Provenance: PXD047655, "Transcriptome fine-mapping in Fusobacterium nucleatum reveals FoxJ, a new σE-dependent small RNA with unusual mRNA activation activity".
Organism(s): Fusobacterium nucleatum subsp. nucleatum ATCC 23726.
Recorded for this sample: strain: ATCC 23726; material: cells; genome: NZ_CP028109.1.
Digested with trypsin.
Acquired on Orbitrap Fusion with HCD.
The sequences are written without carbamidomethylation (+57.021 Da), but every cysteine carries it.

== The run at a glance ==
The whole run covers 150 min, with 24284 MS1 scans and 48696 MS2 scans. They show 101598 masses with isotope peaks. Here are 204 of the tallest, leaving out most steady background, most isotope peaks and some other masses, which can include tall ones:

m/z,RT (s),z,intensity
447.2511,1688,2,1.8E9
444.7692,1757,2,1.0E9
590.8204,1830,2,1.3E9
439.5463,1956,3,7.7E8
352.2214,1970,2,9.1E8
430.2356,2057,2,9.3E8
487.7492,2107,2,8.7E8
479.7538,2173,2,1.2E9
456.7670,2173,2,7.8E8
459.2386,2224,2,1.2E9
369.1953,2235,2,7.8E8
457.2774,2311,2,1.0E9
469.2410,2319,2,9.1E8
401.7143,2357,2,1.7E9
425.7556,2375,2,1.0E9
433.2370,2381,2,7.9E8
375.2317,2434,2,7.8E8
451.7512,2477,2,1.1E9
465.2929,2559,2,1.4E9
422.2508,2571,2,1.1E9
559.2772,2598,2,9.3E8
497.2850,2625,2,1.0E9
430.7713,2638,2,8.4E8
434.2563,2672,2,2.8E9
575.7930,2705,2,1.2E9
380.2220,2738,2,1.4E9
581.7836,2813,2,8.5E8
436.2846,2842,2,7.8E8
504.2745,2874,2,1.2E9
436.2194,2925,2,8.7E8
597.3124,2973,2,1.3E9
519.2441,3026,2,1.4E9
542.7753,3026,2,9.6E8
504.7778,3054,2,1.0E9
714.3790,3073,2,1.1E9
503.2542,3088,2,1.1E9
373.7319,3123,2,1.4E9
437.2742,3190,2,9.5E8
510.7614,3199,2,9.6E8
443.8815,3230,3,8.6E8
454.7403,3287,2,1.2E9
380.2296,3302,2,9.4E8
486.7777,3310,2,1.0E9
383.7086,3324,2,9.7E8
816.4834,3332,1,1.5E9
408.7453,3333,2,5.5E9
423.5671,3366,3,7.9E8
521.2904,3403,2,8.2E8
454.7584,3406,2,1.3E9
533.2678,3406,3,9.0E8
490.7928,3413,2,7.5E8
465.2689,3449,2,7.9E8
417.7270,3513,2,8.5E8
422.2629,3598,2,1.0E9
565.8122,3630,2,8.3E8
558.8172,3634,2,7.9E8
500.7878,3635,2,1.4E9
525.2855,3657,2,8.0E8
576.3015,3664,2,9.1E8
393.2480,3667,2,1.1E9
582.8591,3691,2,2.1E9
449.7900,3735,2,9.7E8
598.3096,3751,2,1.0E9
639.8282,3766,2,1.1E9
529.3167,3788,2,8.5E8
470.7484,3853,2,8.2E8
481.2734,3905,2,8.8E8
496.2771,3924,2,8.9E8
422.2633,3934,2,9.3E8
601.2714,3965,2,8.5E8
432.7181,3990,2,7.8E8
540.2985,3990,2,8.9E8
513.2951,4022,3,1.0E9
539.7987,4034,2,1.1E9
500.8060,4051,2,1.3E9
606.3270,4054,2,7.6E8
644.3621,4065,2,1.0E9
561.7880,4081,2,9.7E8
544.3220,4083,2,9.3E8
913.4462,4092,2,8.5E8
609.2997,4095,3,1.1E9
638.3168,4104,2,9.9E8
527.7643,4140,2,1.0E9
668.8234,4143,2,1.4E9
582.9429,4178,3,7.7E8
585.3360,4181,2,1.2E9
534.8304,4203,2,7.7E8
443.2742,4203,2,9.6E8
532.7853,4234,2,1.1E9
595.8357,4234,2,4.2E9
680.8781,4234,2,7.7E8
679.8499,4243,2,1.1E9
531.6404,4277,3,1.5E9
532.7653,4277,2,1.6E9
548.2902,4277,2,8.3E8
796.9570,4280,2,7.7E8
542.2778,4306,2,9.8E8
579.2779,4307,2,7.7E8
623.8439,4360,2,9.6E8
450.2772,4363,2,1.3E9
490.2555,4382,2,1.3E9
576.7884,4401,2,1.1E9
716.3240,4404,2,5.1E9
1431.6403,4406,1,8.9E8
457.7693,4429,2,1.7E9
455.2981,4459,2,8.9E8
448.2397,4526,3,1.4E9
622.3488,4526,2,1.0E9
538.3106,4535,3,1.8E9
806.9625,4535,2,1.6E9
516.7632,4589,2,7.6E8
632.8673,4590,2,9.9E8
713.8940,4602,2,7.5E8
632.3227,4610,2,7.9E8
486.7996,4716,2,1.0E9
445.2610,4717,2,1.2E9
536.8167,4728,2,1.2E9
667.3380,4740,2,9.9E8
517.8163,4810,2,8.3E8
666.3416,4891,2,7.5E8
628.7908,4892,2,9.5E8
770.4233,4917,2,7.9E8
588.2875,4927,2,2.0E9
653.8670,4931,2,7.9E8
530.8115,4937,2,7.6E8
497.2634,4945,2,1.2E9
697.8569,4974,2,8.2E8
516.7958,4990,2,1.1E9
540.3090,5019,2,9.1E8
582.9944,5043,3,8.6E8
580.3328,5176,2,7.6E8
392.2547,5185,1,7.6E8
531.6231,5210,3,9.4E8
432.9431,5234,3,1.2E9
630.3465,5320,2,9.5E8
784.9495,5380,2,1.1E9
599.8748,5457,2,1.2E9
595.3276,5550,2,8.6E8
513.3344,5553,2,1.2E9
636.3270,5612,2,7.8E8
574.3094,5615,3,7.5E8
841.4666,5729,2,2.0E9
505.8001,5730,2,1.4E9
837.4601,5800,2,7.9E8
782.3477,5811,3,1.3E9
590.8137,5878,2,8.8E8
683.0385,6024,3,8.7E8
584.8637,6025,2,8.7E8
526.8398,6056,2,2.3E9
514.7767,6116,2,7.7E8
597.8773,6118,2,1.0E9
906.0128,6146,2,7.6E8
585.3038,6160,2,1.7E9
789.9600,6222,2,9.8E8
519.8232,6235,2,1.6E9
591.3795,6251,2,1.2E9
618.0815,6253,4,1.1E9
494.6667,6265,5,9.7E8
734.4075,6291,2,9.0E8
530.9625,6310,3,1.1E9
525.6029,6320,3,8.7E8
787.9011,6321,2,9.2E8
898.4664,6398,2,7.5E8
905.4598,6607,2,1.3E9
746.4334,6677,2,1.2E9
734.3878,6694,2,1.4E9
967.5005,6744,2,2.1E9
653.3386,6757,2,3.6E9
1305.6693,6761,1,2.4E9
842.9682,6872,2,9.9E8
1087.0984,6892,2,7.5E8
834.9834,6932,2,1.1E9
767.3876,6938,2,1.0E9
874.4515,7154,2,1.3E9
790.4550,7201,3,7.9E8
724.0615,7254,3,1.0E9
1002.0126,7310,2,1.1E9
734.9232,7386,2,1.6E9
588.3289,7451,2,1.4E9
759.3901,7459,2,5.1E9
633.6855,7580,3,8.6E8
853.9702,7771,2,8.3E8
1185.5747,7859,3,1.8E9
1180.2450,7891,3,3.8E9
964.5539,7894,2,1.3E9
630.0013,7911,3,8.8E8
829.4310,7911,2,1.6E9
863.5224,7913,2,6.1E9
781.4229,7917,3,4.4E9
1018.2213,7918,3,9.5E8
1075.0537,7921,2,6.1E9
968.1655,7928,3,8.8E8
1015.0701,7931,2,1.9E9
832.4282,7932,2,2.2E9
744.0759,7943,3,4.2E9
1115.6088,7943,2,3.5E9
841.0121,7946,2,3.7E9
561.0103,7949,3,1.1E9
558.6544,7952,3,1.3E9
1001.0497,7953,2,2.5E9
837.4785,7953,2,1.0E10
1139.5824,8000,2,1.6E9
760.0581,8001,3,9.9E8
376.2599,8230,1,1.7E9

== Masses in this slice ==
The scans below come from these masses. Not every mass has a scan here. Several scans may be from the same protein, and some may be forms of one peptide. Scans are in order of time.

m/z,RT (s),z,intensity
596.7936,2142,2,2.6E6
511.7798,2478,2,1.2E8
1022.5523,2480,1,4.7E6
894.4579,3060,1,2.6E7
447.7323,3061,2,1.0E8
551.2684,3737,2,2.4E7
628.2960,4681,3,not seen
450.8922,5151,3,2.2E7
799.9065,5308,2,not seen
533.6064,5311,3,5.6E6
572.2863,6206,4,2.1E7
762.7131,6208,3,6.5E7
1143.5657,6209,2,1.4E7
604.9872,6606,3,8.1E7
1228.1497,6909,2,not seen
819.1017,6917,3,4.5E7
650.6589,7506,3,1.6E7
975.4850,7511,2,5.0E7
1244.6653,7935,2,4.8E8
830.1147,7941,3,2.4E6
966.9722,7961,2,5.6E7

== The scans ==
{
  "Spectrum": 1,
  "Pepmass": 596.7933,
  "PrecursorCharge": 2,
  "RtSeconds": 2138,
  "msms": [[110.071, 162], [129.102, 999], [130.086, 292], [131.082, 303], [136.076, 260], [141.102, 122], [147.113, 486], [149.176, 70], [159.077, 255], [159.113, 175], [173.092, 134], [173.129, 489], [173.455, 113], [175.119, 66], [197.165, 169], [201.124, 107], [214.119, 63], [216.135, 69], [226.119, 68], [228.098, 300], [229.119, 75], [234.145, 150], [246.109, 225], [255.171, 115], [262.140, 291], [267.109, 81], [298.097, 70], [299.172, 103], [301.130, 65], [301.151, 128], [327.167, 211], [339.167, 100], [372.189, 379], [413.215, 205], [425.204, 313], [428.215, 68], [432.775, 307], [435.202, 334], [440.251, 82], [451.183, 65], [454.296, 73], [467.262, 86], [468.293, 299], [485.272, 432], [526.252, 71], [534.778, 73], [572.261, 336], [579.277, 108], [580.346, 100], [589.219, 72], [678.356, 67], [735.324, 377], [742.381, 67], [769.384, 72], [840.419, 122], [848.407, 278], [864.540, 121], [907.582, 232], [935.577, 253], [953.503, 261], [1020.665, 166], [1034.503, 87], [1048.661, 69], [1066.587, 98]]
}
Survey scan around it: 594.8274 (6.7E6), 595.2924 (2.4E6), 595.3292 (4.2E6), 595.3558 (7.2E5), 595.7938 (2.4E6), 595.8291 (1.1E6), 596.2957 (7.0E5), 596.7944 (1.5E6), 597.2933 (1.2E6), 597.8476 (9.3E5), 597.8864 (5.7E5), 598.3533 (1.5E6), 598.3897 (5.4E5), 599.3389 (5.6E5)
Fragment matches: y1 +K at 147.11 | y4 +CGA at 435.20 | y5 +H at 572.26 | y6 +Y at 735.32 | y7 +I at 848.41 | y9 +SV at 1034.50 | b2 +SA at 159.08 | b3 +S at 246.11 | y1-H2O at 129.10 | y1-NH3 at 130.09 | y2-NH3 at 201.12 | b3-H2O at 228.10 | b4-H2O at 327.17 | b5-H2O at 440.25 | a2 at 131.08 | immonium H at 110.07 | immonium Y at 136.08
Leading candidate: SASVIYHCGAK (prob. 99%)
Protein: DegT/DnrJ/EryC1/StrS aminotransferase family protein (HMPREF0397_1958, D5RFH3)

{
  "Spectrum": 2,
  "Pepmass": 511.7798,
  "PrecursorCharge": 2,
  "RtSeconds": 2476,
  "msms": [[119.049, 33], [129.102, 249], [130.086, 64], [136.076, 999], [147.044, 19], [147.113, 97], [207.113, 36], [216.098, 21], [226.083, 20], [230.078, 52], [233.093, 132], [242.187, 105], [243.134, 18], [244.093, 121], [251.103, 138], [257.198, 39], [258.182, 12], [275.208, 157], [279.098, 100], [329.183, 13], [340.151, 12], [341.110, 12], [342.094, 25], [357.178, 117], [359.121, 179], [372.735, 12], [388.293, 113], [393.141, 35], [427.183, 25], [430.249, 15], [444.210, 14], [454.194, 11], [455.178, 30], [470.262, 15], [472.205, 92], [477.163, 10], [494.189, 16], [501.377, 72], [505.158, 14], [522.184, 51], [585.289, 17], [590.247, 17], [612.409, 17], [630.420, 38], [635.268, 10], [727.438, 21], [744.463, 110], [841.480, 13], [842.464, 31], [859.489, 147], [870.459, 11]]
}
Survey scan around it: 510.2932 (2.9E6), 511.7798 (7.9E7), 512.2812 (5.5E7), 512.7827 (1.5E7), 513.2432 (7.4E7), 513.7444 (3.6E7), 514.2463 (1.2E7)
Fragment matches: y1 +K at 147.11 | y2 +K at 275.21 | y3 +L at 388.29 | y4 +I at 501.38 | y5 +E at 630.42 | y6 +N at 744.46 | y6²⁺ at 372.74 | y7 +D at 859.49 | y7²⁺ at 430.25 | b2 +YD at 279.10 | b3 +N at 393.14 | b4 +E at 522.18 | b5 +I at 635.27 | y1-H2O at 129.10 | y1-NH3 at 130.09 | y2-H2O at 257.20 | y2-NH3 at 258.18 | y5-H2O at 612.41 | y6-NH3 at 727.44 | y7-H2O at 841.48 | y7-NH3 at 842.46 | b4-NH3 at 505.16 | a2 at 251.10 | a4 at 494.19 | internal NE-CO at 216.10 | internal NE-H2O at 226.08 | internal DN at 230.08 | internal LK at 242.19 | internal EI at 243.13 | internal NE at 244.09 | internal DNE-H2O at 341.11 | internal NEI at 357.18 | internal DNE at 359.12 | internal NEIL at 470.26 | internal DNEI at 472.21 | immonium Y at 136.08
Leading candidate: YDNEILKK (prob. 99%)
Protein: DegT/DnrJ/EryC1/StrS aminotransferase family protein (HMPREF0397_1958, D5RFH3)

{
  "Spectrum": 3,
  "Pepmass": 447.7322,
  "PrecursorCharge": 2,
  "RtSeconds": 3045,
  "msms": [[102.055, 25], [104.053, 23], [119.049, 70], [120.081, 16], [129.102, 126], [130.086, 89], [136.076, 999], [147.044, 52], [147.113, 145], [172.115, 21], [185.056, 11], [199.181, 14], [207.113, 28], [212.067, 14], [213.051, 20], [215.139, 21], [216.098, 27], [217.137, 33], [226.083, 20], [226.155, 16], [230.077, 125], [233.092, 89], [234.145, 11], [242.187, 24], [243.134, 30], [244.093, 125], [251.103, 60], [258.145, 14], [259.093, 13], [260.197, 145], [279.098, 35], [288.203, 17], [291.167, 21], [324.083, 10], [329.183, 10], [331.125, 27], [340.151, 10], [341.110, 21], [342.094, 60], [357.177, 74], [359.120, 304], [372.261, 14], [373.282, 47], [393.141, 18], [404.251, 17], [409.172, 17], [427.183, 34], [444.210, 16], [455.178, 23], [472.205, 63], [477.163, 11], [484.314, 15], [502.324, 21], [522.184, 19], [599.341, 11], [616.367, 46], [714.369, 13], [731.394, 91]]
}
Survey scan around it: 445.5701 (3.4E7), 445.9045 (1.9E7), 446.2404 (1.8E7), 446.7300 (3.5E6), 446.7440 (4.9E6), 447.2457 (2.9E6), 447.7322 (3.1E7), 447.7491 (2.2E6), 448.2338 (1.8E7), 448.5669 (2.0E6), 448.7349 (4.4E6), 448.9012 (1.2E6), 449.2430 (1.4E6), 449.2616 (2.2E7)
Against scan 2, the neutral mass is about 128.10 Da lighter. Recurring here: that scan's b2, b3, b4 and y1. Moved by the same mass: scan 2's y3 to 260.20 (y2 here), y4 to 373.28 (y3 here), y5 to 502.32 (y4 here), y6 to 616.37 (y5 here), y7 to 731.39 (y6 here).
Fragment matches: y1 +K at 147.11 | y2 +L at 260.20 | y3 +I at 373.28 | y4 +E at 502.32 | y5 +N at 616.37 | y6 +D at 731.39 | b2 +YD at 279.10 | b3 +N at 393.14 | b4 +E at 522.18 | y1-H2O at 129.10 | y1-NH3 at 130.09 | y2-H2O at 242.19 | y4-H2O at 484.31 | y5-NH3 at 599.34 | y6-NH3 at 714.37 | a2 at 251.10 | internal EI-CO at 215.14 | internal NE-CO at 216.10 | internal NE-H2O at 226.08 | internal DN at 230.08 | internal EI at 243.13 | internal NE at 244.09 | internal DNE-H2O at 341.11 | internal NEI at 357.18 | internal DNE at 359.12 | internal DNEI at 472.21 | immonium E at 102.06 | immonium Y at 136.08
Leading candidate: YDNEILK (prob. 99%)
Protein: DegT/DnrJ/EryC1/StrS aminotransferase family protein (HMPREF0397_1958, D5RFH3)

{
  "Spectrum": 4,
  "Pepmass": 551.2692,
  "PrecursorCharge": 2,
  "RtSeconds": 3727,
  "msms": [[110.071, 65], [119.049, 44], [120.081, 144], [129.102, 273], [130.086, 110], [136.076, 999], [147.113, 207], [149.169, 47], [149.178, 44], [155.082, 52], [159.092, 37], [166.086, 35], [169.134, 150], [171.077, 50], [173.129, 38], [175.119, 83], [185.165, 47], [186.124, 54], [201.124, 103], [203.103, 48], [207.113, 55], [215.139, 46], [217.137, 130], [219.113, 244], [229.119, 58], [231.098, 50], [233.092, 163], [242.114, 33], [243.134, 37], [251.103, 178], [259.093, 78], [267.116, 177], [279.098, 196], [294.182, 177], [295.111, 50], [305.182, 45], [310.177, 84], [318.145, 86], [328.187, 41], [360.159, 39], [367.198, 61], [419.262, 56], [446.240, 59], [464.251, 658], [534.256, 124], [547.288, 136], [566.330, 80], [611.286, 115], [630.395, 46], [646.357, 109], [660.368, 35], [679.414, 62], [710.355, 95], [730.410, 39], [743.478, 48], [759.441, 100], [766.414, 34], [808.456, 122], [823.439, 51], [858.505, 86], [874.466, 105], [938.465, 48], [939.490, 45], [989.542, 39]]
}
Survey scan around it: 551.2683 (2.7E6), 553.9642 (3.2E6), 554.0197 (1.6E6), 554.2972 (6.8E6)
Fragment matches: y1 +K at 147.11 | y2 +Y at 310.18 | y3 +G at 367.20 | y4 +P at 464.25 | y5 +M[+15.9949] at 611.29 | y6 +V at 710.36 | y7 +I at 823.44 | y8 +D at 938.47 | b2 +YD at 279.10 | y1-H2O at 129.10 | y1-NH3 at 130.09 | y4-H2O at 446.24 | y5-CH4SO at 547.29 | y6-CH4SO at 646.36 | y7-CH4SO at 759.44 | y8-CH4SO at 874.47 | a2 at 251.10 | internal PG at 155.08 | internal DI-CO at 201.12 | internal DI at 229.12 | internal PGY at 318.15 | internal DIV at 328.19 | immonium Y at 136.08
Leading candidate: YDIVM[+15.9949]PGYK (prob. 99%)
Protein: DegT/DnrJ/EryC1/StrS aminotransferase family protein (HMPREF0397_1958, D5RFH3)

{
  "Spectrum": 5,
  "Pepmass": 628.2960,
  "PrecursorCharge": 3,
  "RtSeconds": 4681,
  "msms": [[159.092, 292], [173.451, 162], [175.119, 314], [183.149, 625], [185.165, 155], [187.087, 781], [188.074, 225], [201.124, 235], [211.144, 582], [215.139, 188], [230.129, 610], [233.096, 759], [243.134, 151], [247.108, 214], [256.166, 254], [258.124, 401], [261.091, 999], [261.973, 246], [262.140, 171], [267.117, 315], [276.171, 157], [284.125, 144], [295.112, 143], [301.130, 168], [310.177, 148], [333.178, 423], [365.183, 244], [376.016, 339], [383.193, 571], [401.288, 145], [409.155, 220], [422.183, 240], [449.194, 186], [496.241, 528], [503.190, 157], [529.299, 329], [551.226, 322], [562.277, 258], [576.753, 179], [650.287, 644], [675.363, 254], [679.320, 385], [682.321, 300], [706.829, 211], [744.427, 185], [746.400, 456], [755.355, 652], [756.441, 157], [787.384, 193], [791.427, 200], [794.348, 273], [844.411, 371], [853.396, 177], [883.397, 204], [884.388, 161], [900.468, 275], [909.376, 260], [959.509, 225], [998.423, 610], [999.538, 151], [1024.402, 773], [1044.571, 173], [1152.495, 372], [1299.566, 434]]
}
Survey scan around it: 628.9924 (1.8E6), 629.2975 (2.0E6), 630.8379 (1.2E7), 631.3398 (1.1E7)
Fragment matches: y1 +R at 175.12 | y3 +SC at 422.18 | y4 +E at 551.23 | y5 +K at 679.32 | y6 +D at 794.35 | y7 +D at 909.38 | y8 +D at 1024.40 | y9 +K at 1152.50 | y9²⁺ at 576.75 | y10 +F at 1299.57 | y10²⁺ at 650.29 | y11²⁺ +I at 706.83 | y12²⁺ +P at 755.36 | b2 +ME at 261.09 | a2 at 233.10
Leading candidate: MELPIFKDDDKESCR (prob. 99%)
Protein: DegT/DnrJ/EryC1/StrS aminotransferase family protein (HMPREF0397_1958, D5RFH3)
Probable second peptide in the scan: AWDSNWYADK/2 at m/z 628.27, with b2 at 258.12 | y2 at 262.14 | y3 at 333.18 | y4 at 496.24 | y5 at 682.32 | y7 at 883.40 | y8 at 998.42

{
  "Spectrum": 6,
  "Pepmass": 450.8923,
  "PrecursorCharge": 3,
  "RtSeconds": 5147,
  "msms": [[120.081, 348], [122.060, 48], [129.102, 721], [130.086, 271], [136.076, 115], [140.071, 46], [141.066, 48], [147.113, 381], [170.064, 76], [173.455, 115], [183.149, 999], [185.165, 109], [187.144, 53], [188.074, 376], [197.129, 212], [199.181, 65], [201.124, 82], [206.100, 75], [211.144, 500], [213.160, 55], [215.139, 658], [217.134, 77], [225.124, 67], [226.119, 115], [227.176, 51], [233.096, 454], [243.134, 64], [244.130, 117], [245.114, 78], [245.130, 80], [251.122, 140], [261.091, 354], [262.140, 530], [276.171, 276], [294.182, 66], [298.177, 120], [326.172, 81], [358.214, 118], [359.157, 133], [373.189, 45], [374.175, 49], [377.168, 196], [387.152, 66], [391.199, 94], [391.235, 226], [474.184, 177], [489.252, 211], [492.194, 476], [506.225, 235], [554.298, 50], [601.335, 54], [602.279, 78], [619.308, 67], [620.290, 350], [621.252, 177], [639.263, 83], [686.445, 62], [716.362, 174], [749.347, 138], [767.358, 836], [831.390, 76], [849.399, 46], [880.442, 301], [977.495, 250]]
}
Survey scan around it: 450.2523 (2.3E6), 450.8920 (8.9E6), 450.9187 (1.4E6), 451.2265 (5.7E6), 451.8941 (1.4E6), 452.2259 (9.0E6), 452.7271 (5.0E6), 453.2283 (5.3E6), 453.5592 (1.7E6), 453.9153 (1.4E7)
Compared with scan 5, this peptide measures about 532.21 Da lighter. Recurring here: scan 5's b2. Moved by the same mass: that scan's y5 to 147.11 (y1 here), y6 to 262.14 (y2 here), y7 to 377.17 (y3 here), y8 to 492.19 (y4 here), y9 to 620.29 (y5 here).
Fragment matches: y1 +K at 147.11 | y2 +D at 262.14 | y3 +D at 377.17 | y4 +D at 492.19 | y5 +K at 620.29 | y6 +F at 767.36 | y7 +I at 880.44 | y8 +P at 977.50 | y8²⁺ at 489.25 | b2 +ME at 261.09 | b3 +L at 374.18 | y1-H2O at 129.10 | y1-NH3 at 130.09 | y2-H2O at 244.13 | y2-NH3 at 245.11 | y3-H2O at 359.16 | y4-H2O at 474.18 | y5-H2O at 602.28 | y6-H2O at 749.35 | a2 at 233.10 | internal LP-CO at 183.15 | internal LP at 211.14 | internal EL-CO at 215.14 | internal EL-H2O at 225.12 | internal EL at 243.13 | internal FK at 276.17 | internal PIF at 358.21 | internal FKD at 391.20 | internal FKDD at 506.23 | internal PIFKD at 601.34 | internal PIFKDD at 716.36 | immonium F at 120.08
Leading candidate: MELPIFKDDDK (prob. 99%)
Protein: DegT/DnrJ/EryC1/StrS aminotransferase family protein (HMPREF0397_1958, D5RFH3)

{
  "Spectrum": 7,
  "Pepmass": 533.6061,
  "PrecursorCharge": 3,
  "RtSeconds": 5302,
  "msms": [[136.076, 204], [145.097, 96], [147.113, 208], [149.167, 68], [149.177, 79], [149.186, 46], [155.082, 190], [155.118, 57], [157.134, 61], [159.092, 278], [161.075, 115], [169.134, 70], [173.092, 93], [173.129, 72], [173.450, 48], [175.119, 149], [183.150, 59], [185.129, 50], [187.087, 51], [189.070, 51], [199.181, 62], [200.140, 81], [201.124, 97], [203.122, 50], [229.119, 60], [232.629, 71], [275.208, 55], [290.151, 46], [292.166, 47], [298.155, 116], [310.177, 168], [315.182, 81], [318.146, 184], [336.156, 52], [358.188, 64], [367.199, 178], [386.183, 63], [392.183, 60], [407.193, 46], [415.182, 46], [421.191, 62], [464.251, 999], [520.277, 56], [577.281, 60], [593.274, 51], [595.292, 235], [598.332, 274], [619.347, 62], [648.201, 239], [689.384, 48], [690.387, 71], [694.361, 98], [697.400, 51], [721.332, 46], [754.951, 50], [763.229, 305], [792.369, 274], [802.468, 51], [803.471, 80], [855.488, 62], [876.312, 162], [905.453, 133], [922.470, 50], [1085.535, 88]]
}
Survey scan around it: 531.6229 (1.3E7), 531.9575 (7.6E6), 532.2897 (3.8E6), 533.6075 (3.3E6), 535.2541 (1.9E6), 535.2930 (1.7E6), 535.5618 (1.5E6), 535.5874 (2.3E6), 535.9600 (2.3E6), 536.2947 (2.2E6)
Relative to scan 4, this peptide measures about 497.27 Da heavier. Shared peaks include that scan's y1, y2, y3 and y4.
Fragment matches: y1 +K at 147.11 | y2 +Y at 310.18 | y3 +G at 367.20 | y4 +P at 464.25 | y4²⁺ at 232.63 | y5 +M at 595.29 | y6 +V at 694.36 | y8 +DI at 922.47 | y9 +Y at 1085.54 | b4 at 386.18 | b7 +KYD at 792.37 | b8 +I at 905.45 | y2-H2O at 292.17 | a4 at 358.19 | internal PG at 155.08 | internal DI-CO at 201.12 | internal DI at 229.12 | internal WK at 315.18 | internal PGY at 318.15 | internal YDI at 392.18 | internal KYD at 407.19 | internal KYDI at 520.28 | internal WKYD at 593.27 | immonium Y at 136.08 | immonium W at 159.09
Leading candidate: AGAWKYDIVMPGYK (prob. 99%)
Protein: DegT/DnrJ/EryC1/StrS aminotransferase family protein (HMPREF0397_1958, D5RFH3)

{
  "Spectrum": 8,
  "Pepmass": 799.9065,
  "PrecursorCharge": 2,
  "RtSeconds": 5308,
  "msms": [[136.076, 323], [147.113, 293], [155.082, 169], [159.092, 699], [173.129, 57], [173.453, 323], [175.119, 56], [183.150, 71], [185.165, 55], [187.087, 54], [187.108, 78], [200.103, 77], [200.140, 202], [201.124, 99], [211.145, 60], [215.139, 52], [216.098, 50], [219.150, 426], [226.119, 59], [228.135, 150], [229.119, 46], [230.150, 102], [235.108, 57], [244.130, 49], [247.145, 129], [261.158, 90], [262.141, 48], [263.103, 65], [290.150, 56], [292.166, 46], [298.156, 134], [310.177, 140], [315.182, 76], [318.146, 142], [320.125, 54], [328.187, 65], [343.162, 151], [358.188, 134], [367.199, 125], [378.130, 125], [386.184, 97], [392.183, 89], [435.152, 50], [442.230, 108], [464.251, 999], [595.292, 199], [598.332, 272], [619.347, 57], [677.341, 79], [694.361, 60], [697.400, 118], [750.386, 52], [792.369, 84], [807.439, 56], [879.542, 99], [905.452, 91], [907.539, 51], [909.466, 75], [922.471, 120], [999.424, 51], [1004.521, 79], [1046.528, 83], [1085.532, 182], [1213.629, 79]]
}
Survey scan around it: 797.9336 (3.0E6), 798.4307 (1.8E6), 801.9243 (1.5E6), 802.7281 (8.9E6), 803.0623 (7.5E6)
The same neutral mass as scan 7, in a different charge state and at about the same time. Shared peaks include scan 7's y1, y2, y3, y4, y5, y6, y8 and y9.
Fragment matches: y1 +K at 147.11 | y2 +Y at 310.18 | y3 +G at 367.20 | y4 +P at 464.25 | y5 +M at 595.29 | y6 +V at 694.36 | y7 +I at 807.44 | y8 +D at 922.47 | y9 +Y at 1085.53 | y10 +K at 1213.63 | b3 +AGA at 200.10 | b4 +W at 386.18 | b6 +KY at 677.34 | b7 +D at 792.37 | b8 +I at 905.45 | b9 +V at 1004.52 | y2-H2O at 292.17 | a4 at 358.19 | internal PG at 155.08 | internal DI-CO at 201.12 | internal DI at 229.12 | internal WK at 315.18 | internal PGY at 318.15 | internal DIV at 328.19 | internal YDI at 392.18 | immonium Y at 136.08 | immonium W at 159.09
Leading candidate: AGAWKYDIVMPGYK (prob. 99%)
Protein: DegT/DnrJ/EryC1/StrS aminotransferase family protein (HMPREF0397_1958, D5RFH3)

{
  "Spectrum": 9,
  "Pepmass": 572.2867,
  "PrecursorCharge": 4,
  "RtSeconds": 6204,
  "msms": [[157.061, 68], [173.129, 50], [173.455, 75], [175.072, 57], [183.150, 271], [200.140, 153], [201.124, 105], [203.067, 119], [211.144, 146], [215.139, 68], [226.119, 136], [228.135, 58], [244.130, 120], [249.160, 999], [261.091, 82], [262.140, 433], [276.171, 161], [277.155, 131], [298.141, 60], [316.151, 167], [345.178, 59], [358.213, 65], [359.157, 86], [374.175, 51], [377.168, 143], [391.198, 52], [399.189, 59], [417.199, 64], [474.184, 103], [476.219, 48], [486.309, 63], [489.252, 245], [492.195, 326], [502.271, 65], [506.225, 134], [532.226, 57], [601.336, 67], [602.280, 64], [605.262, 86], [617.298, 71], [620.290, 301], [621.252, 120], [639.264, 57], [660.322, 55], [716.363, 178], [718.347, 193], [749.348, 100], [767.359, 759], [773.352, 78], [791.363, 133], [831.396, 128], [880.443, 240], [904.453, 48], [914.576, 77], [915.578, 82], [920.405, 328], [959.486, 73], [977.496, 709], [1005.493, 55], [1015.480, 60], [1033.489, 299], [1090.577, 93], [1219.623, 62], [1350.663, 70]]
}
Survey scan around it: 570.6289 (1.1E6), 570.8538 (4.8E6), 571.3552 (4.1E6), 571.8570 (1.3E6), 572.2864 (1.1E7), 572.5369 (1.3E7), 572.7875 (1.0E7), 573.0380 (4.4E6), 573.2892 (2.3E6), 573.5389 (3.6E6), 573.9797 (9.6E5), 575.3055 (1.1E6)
Against scan 6, this peptide measures about 935.46 Da heavier. The peaks in common include that scan's y2, y3, y4, y5, y6, y7, y8 and y8²⁺.
Fragment matches: y2 +DK at 262.14 | y3 +D at 377.17 | y4 +D at 492.20 | y5 +K at 620.29 | y6 +F at 767.36 | y7 +I at 880.44 | y8 +P at 977.50 | y8²⁺ at 489.25 | y9 +L at 1090.58 | y10 +E at 1219.62 | y11 +M at 1350.66 | y17²⁺ at 1005.49 | b2 +YL at 277.16 | y2-H2O at 244.13 | y3-H2O at 359.16 | y4-H2O at 474.18 | y5-H2O at 602.28 | y6-H2O at 749.35 | y8-H2O at 959.49 | a2 at 249.16 | internal LS-CO at 173.13 | internal SD-CO at 175.07 | internal LP-CO at 183.15 | internal LS at 201.12 | internal SD at 203.07 | internal LP at 211.14 | internal LT at 215.14 | internal ME at 261.09 | internal FK at 276.17 | internal LSD-H2O at 298.14 | internal LSD at 316.15 | internal TDK at 345.18 | internal PIF at 358.21 | internal MEL at 374.18 | internal FKD at 391.20 | internal SDLT at 417.20 | internal TDKM at 476.22 | internal PIFK at 486.31 | internal KMEL at 502.27 | internal FKDD at 506.23 | internal PIFKD at 601.34 | internal PIFKDD at 716.36
Leading candidate: YLSDLTDKMELPIFKDDDK (prob. 99%)
Protein: DegT/DnrJ/EryC1/StrS aminotransferase family protein (HMPREF0397_1958, D5RFH3)

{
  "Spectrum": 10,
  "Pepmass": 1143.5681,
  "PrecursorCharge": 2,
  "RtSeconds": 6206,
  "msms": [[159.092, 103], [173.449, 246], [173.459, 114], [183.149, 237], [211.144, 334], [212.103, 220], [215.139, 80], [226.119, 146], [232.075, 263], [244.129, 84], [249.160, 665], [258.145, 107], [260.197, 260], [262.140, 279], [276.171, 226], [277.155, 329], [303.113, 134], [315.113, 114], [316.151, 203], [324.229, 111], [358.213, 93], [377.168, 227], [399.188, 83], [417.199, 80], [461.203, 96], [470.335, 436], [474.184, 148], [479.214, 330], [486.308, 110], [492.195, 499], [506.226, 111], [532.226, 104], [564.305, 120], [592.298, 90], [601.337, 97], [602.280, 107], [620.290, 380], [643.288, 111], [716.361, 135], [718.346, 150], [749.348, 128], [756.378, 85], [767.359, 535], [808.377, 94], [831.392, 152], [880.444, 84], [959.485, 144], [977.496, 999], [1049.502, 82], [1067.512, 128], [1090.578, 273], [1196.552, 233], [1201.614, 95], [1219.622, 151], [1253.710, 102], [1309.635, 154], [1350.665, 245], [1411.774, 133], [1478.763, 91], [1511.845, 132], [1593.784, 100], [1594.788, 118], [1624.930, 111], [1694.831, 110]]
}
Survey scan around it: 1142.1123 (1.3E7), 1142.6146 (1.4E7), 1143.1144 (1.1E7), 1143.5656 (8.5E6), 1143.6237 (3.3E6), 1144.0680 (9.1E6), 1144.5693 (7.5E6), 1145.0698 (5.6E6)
Same neutral mass as scan 9, at another charge and at about the same time. Shared peaks include scan 9's y4, y5, y6, y7, y8, y9, y10 and y11.
Fragment matches: y2 +DK at 262.14 | y3 +D at 377.17 | y4 +D at 492.20 | y5 +K at 620.29 | y6 +F at 767.36 | y7 +I at 880.44 | y8 +P at 977.50 | y9 +L at 1090.58 | y10 +E at 1219.62 | y11 +M at 1350.67 | y12 +K at 1478.76 | y13 +D at 1593.78 | y14 +T at 1694.83 | b2 +YL at 277.16 | b4 +SD at 479.21 | b5 +L at 592.30 | b7 +TD at 808.38 | b9 +KM at 1067.51 | b10 +E at 1196.55 | b11 +L at 1309.64 | y2-H2O at 244.13 | y4-H2O at 474.18 | y5-H2O at 602.28 | y6-H2O at 749.35 | y8-H2O at 959.49 | y10-H2O at 1201.61 | b4-H2O at 461.20 | b9-H2O at 1049.50 | a2 at 249.16 | a5 at 564.31 | internal LP-CO at 183.15 | internal LP at 211.14 | internal LT at 215.14 | internal FK at 276.17 | internal LSD at 316.15 | internal LPI at 324.23 | internal PIF at 358.21 | internal SDLT at 417.20 | internal PIFK at 486.31 | internal FKDD at 506.23 | internal PIFKD at 601.34 | internal PIFKDD at 716.36 | y13 M+1 at 1594.79
Leading candidate: YLSDLTDKMELPIFKDDDK (prob. 99%)
Protein: DegT/DnrJ/EryC1/StrS aminotransferase family protein (HMPREF0397_1958, D5RFH3)

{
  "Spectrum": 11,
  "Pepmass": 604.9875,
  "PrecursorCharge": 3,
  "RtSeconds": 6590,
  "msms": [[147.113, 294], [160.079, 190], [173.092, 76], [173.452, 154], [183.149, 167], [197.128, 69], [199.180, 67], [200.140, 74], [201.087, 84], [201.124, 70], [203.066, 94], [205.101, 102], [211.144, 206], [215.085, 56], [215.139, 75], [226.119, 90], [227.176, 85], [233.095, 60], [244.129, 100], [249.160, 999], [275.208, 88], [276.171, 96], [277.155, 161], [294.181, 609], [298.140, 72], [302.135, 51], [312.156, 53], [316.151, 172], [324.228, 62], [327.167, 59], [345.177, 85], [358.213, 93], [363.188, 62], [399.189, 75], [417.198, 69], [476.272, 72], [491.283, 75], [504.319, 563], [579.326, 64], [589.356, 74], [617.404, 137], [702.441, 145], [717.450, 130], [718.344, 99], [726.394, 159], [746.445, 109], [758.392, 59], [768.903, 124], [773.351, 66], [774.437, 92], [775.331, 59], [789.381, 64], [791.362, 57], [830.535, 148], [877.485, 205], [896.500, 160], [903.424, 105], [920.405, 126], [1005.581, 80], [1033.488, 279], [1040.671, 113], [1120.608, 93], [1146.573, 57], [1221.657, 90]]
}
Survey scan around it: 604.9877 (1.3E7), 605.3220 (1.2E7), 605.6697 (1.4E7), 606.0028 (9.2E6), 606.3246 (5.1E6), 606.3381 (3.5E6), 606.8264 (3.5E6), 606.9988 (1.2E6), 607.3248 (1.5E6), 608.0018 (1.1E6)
Compared with scan 9, this peptide measures about 473.18 Da lighter. Recurring here: scan 9's b2. Moved by the same mass: scan 9's y5 to 147.11 (y1 here), y6 to 294.18 (y2 here), y8 to 504.32 (y4 here), y9 to 617.40 (y5 here), y10 to 746.45 (y6 here).
Fragment matches: y1 +K at 147.11 | y2 +F at 294.18 | y4 +PI at 504.32 | y5 +L at 617.40 | y6 +E at 746.45 | y7 +M at 877.49 | y8 +K at 1005.58 | y9 +D at 1120.61 | y10 +T at 1221.66 | y13²⁺ +SDL at 768.90 | b2 +YL at 277.16 | y2-H2O at 276.17 | a2 at 249.16 | internal LP-CO at 183.15 | internal LT-H2O at 197.13 | internal LS at 201.12 | internal SD at 203.07 | internal LP at 211.14 | internal LT at 215.14 | internal DK at 244.13 | internal LSD-H2O at 298.14 | internal LSD at 316.15 | internal LPI at 324.23 | internal TDK-H2O at 327.17 | internal TDK at 345.18 | internal PIF at 358.21 | internal SDLT at 417.20
Leading candidate: YLSDLTDKMELPIFK (prob. 99%)
Protein: DegT/DnrJ/EryC1/StrS aminotransferase family protein (HMPREF0397_1958, D5RFH3)

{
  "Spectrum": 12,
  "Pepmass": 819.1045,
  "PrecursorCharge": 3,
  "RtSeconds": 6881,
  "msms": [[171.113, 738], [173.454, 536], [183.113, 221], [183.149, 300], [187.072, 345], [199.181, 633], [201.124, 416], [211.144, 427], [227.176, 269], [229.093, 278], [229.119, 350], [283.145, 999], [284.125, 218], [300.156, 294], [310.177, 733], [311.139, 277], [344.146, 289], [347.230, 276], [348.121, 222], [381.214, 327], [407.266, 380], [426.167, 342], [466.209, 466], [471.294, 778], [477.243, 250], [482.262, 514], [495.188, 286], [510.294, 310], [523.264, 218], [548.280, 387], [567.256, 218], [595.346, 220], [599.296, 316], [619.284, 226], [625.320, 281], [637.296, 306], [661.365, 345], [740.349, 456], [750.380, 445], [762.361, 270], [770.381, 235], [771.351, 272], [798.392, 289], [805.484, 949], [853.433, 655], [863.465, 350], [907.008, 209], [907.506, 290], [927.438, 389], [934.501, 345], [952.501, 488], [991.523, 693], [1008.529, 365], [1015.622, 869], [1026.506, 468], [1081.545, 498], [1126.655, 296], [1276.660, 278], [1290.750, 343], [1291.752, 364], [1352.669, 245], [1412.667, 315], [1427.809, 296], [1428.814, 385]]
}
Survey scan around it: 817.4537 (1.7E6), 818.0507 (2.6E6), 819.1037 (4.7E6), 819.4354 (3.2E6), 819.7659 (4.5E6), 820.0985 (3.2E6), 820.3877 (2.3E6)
Fragment matches: y2 +YK at 310.18 | y3 +A at 381.21 | y4 +T at 482.26 | y5 +L at 595.35 | y7 +PL at 805.48 | y9 +PL at 1015.62 | y11 +FQ at 1290.75 | y12 +H at 1427.81 | y16²⁺ at 907.01 | b2 +LG at 171.11 | b3 +E at 300.16 | y10-NH3 at 1126.66 | y16²⁺ M+1 at 907.51 | y11 M+1 at 1291.75 | y12 M+1 at 1428.81
Leading candidate: LGENDIATNVHFQPLPLLTAYK selected as M+1 (prob. 55%) / LGEN[+0.9840]DIATNVHFQPLPLLTAYK (prob. 25%) / LGENDIATN[+0.9840]VHFQPLPLLTAYK (prob. 5%)
Protein: DegT/DnrJ/EryC1/StrS aminotransferase family protein (HMPREF0397_1958, D5RFH3)

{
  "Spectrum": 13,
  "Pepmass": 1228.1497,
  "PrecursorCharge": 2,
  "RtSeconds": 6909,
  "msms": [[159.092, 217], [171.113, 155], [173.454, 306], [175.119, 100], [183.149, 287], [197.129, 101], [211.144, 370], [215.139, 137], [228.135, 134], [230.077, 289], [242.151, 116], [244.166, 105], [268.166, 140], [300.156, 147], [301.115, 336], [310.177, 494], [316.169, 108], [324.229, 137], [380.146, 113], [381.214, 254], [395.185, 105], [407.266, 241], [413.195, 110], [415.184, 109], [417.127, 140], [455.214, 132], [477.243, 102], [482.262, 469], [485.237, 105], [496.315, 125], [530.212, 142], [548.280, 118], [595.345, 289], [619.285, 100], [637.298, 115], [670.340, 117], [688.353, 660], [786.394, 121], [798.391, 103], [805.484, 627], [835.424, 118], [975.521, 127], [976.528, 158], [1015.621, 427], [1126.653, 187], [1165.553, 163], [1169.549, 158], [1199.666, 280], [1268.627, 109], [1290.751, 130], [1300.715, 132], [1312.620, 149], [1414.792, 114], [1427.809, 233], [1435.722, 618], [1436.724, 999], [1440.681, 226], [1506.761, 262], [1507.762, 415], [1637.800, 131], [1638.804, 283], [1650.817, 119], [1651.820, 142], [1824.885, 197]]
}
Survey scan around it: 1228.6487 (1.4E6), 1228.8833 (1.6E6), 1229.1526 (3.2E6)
Fragment matches: y2 +YK at 310.18 | y3 +A at 381.21 | y4 +T at 482.26 | y5 +L at 595.35 | y7 +PL at 805.48 | y9 +PL at 1015.62 | y11 +FQ at 1290.75 | y12 +H at 1427.81 | b2 +LG at 171.11 | b3 +E at 300.16 | b4 +N[+0.9840] at 415.18 | b5 +D at 530.21 | b11 at 1165.55 | b12 +F at 1312.62 | b13 +Q at 1440.68 | b15 +PL at 1650.82 | y10-NH3 at 1126.65 | internal LPL at 324.23 | internal HFQ at 413.20 | internal GEN[+0.9840]D at 417.13 | internal PLLTA at 496.32 | b15 M+1 at 1651.82
Leading candidate: LGEN[+0.9840]DIATNVHFQPLPLLTAYK (prob. 99%)
Protein: DegT/DnrJ/EryC1/StrS aminotransferase family protein (HMPREF0397_1958, D5RFH3)

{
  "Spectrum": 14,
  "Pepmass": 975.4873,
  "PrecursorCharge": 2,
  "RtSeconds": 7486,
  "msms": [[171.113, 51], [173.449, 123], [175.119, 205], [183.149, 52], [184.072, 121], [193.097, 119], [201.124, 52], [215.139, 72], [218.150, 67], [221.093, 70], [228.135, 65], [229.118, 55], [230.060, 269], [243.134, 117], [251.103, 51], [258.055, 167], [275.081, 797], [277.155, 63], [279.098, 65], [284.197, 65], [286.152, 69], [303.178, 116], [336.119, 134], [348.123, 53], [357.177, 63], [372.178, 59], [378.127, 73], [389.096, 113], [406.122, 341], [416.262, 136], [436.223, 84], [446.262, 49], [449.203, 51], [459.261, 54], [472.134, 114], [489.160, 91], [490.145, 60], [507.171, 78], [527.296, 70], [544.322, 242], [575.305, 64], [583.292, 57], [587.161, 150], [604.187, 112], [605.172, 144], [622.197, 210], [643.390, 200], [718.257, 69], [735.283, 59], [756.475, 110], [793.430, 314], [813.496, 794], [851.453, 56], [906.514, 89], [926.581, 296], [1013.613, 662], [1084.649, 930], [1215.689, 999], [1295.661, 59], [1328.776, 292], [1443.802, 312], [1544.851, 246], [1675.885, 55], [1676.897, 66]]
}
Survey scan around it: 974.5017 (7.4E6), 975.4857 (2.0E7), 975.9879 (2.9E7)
Fragment matches: y1 +R at 175.12 | y2 +Q at 303.18 | y3 +L at 416.26 | y4 +Q at 544.32 | y5 +V at 643.39 | y6 +L at 756.48 | y7 +G at 813.50 | y8 +I at 926.58 | y9 +S at 1013.61 | y10 +A at 1084.65 | y11 +M at 1215.69 | y12 +I at 1328.78 | y13 +D at 1443.80 | y14 +T at 1544.85 | y15 +M at 1675.89 | b2 +CN at 275.08 | b3 +M at 406.12 | b4 +T at 507.17 | b5 +D at 622.20 | b6 +I at 735.28 | y2-NH3 at 286.15 | y4-NH3 at 527.30 | b2-NH3 at 258.06 | b3-NH3 at 389.10 | b4-H2O at 489.16 | b4-NH3 at 490.15 | b5-H2O at 604.19 | b5-NH3 at 605.17 | b6-NH3 at 718.26 | a3 at 378.13 | internal IG at 171.11 | internal SI at 201.12 | internal VQ at 228.14 | internal DI at 229.12 | internal IGL at 284.20 | internal MTD at 348.12 | y15 M+1 at 1676.90
Leading candidate: CNMTDIMASIGLVQLQR (prob. 99%)
Protein: DegT/DnrJ/EryC1/StrS aminotransferase family protein (HMPREF0397_1958, D5RFH3)

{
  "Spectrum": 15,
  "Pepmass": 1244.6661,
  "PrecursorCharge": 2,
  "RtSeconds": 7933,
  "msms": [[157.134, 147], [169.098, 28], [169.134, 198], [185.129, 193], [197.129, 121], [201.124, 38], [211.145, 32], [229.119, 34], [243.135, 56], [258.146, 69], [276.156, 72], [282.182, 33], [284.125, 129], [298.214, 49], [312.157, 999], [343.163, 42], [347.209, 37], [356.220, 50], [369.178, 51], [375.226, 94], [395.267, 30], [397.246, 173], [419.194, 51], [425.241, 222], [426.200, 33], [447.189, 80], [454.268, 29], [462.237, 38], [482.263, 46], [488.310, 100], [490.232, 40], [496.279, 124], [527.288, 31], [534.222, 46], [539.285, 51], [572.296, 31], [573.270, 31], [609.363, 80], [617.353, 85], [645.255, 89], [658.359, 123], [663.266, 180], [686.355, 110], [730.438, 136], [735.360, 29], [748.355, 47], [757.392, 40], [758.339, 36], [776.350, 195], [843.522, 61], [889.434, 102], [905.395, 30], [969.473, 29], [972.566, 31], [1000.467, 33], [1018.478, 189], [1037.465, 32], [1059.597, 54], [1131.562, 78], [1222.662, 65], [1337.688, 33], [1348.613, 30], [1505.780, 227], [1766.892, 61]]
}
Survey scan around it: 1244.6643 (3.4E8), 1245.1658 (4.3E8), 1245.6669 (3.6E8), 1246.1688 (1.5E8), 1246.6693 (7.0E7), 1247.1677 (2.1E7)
Fragment matches: y2 +EK at 276.16 | y3 +V at 375.23 | y4 +I at 488.31 | y5 +E at 617.35 | y6 +L at 730.44 | y7 +I at 843.52 | y8 +E at 972.57 | y9 +S at 1059.60 | y10 +Y at 1222.66 | y11 +D at 1337.69 | y13 +PA at 1505.78 | y16 +GGF at 1766.89 | b2 +AI at 185.13 | b3 +I at 298.21 | b4 +P at 395.27 | b6 +VD at 609.36 | y2-H2O at 258.15 | a2 at 157.13 | internal PAD at 284.13 | internal PVD at 312.16 | internal DIGG at 343.16 | internal EIL at 356.22 | internal IPVD at 425.24 | internal PADY at 447.19 | internal PVDIG at 482.26 | internal PADYS at 534.22 | internal PVDIGG at 539.29 | internal PADYSE at 663.27
Leading candidate: AIIPVDIGGFPADYSEILEIVEK (prob. 99%)
Protein: DegT/DnrJ/EryC1/StrS aminotransferase family protein (HMPREF0397_1958, D5RFH3)

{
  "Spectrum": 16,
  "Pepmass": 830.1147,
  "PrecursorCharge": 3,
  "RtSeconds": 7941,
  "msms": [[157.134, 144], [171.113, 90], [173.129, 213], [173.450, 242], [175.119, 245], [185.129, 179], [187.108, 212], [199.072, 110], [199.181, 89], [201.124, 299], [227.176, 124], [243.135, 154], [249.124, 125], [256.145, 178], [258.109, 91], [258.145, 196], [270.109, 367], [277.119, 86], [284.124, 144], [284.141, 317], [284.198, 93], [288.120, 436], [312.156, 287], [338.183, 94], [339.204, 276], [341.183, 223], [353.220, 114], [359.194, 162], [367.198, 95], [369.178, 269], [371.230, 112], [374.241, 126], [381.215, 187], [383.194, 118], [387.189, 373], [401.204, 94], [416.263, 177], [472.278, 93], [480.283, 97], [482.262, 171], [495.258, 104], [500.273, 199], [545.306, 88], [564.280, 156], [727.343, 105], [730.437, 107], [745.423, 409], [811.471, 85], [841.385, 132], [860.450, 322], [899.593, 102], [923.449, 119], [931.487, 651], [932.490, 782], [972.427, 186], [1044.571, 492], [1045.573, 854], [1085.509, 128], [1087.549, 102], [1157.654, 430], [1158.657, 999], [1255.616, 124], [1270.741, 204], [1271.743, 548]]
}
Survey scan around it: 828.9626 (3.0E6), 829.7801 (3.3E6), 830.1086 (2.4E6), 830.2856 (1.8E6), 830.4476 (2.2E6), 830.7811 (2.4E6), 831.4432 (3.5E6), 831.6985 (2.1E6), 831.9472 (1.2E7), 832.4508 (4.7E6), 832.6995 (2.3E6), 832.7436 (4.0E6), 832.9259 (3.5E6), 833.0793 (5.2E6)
Fragment matches: y6 at 730.44 | b2 +AI at 185.13 | y2-H2O at 258.15 | y17-H2O²⁺ at 931.49 | y20-NH3²⁺ at 1087.55 | a2 at 157.13
Leading candidate: AIIPVDIGGFPADYSEILEIVEK (prob. 60%)
Protein: DegT/DnrJ/EryC1/StrS aminotransferase family protein (HMPREF0397_1958, D5RFH3), if the peptide is right

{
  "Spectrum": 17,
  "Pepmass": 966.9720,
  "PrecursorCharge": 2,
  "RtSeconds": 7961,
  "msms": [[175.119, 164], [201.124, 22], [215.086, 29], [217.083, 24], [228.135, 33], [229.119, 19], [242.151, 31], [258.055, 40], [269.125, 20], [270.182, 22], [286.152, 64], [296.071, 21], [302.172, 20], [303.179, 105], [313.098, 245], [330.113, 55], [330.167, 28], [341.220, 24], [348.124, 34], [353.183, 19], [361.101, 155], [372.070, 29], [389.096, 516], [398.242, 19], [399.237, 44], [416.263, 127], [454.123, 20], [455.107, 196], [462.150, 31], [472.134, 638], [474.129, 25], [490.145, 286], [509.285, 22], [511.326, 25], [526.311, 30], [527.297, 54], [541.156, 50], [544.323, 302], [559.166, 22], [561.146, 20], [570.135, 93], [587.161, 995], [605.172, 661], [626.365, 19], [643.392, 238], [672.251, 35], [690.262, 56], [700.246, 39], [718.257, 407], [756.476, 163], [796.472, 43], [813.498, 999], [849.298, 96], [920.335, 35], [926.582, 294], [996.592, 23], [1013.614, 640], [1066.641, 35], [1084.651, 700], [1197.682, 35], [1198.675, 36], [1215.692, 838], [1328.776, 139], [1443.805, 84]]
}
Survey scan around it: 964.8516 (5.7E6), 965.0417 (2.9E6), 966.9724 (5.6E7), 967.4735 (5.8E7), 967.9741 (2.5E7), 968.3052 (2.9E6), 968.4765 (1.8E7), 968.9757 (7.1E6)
Relative to scan 14, the neutral mass is about 17.03 Da lighter. Shared peaks include that scan's y6, y7, y8, y9, y10, y11, y12 and y13. Moved by the same mass: scan 14's b2 to 258.06, b3 to 389.10, b4 to 490.15, b5 to 605.17, b6 to 718.26.
Fragment matches: y1 +R at 175.12 | y2 +Q at 303.18 | y3 +L at 416.26 | y4 +Q at 544.32 | y5 +V at 643.39 | y6 +L at 756.48 | y7 +G at 813.50 | y8 +I at 926.58 | y9 +S at 1013.61 | y10 +A at 1084.65 | y11 +M at 1215.69 | y12 +I at 1328.78 | y13 +D at 1443.81 | b2 +CN[-17.0265] at 258.06 | b3 +M at 389.10 | b4 +T at 490.15 | b5 +D at 605.17 | b6 +I at 718.26 | b7 +M at 849.30 | b8 +A at 920.34 | y2-NH3 at 286.15 | y3-NH3 at 399.24 | y4-H2O at 526.31 | y4-NH3 at 527.30 | y5-NH3 at 626.37 | y7-NH3 at 796.47 | y9-NH3 at 996.59 | y10-H2O at 1066.64 | y11-H2O at 1197.68 | y11-NH3 at 1198.68 | b3-NH3 at 372.07 | b4-H2O at 472.13 | b5-H2O at 587.16 | b6-H2O at 700.25 | a3 at 361.10 | a4 at 462.15 | a6 at 690.26 | internal SI at 201.12 | internal TD at 217.08 | internal VQ at 228.14 | internal DI at 229.12 | internal QL at 242.15 | internal GLV at 270.18 | internal N[-17.0265]MT at 330.11 | internal TDI at 330.17 | internal LVQ at 341.22 | internal MTD at 348.12 | internal GLVQ at 398.24
Leading candidate: CN[-17.0265]MTDIMASIGLVQLQR (prob. 70%)
Protein: DegT/DnrJ/EryC1/StrS aminotransferase family protein (HMPREF0397_1958, D5RFH3), if the peptide is right

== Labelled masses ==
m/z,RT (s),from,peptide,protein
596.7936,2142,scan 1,SASVIYHCGAK,DegT/DnrJ/EryC1/StrS aminotransferase family protein (D5RFH3)
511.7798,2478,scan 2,YDNEILKK,DegT/DnrJ/EryC1/StrS aminotransferase family protein (D5RFH3)
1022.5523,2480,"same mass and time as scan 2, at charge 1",YDNEILKK,DegT/DnrJ/EryC1/StrS aminotransferase family protein (D5RFH3)
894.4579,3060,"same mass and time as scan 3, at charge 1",YDNEILK,DegT/DnrJ/EryC1/StrS aminotransferase family protein (D5RFH3)
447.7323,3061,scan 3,YDNEILK,DegT/DnrJ/EryC1/StrS aminotransferase family protein (D5RFH3)
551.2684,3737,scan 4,YDIVM[+15.9949]PGYK,DegT/DnrJ/EryC1/StrS aminotransferase family protein (D5RFH3)
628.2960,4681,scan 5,MELPIFKDDDKESCR,DegT/DnrJ/EryC1/StrS aminotransferase family protein (D5RFH3)
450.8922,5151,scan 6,MELPIFKDDDK,DegT/DnrJ/EryC1/StrS aminotransferase family protein (D5RFH3)
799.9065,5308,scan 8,AGAWKYDIVMPGYK,DegT/DnrJ/EryC1/StrS aminotransferase family protein (D5RFH3)
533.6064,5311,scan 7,AGAWKYDIVMPGYK,DegT/DnrJ/EryC1/StrS aminotransferase family protein (D5RFH3)
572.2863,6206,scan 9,YLSDLTDKMELPIFKDDDK,DegT/DnrJ/EryC1/StrS aminotransferase family protein (D5RFH3)
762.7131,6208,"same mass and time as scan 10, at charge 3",YLSDLTDKMELPIFKDDDK,DegT/DnrJ/EryC1/StrS aminotransferase family protein (D5RFH3)
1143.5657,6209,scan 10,YLSDLTDKMELPIFKDDDK,DegT/DnrJ/EryC1/StrS aminotransferase family protein (D5RFH3)
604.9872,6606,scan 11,YLSDLTDKMELPIFK,DegT/DnrJ/EryC1/StrS aminotransferase family protein (D5RFH3)
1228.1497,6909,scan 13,LGEN[+0.9840]DIATNVHFQPLPLLTAYK,DegT/DnrJ/EryC1/StrS aminotransferase family protein (D5RFH3)
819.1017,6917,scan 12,LGENDIATNVHFQPLPLLTAYK selected as M+1 (modification uncertain),DegT/DnrJ/EryC1/StrS aminotransferase family protein (D5RFH3)
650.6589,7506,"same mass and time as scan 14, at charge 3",CNMTDIMASIGLVQLQR,DegT/DnrJ/EryC1/StrS aminotransferase family protein (D5RFH3)
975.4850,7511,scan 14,CNMTDIMASIGLVQLQR,DegT/DnrJ/EryC1/StrS aminotransferase family protein (D5RFH3)
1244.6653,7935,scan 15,AIIPVDIGGFPADYSEILEIVEK,DegT/DnrJ/EryC1/StrS aminotransferase family protein (D5RFH3)
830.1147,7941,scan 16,AIIPVDIGGFPADYSEILEIVEK (uncertain),"DegT/DnrJ/EryC1/StrS aminotransferase family protein (D5RFH3), if the peptide is right"
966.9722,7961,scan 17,CN[-17.0265]MTDIMASIGLVQLQR (uncertain),"DegT/DnrJ/EryC1/StrS aminotransferase family protein (D5RFH3), if the peptide is right"

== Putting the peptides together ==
- Scans 1, 2, 3, 4, 5, 6, 7, 8, 9, 10, 11, 12, 13, 14 and 15: 12 peptides of DegT/DnrJ/EryC1/StrS aminotransferase family protein (HMPREF0397_1958, D5RFH3). These scans cover residues 93-103, 131-153, 251-289, 300-322 and 344-365 of its 409 residues. Scans 16 and 17 may belong here too.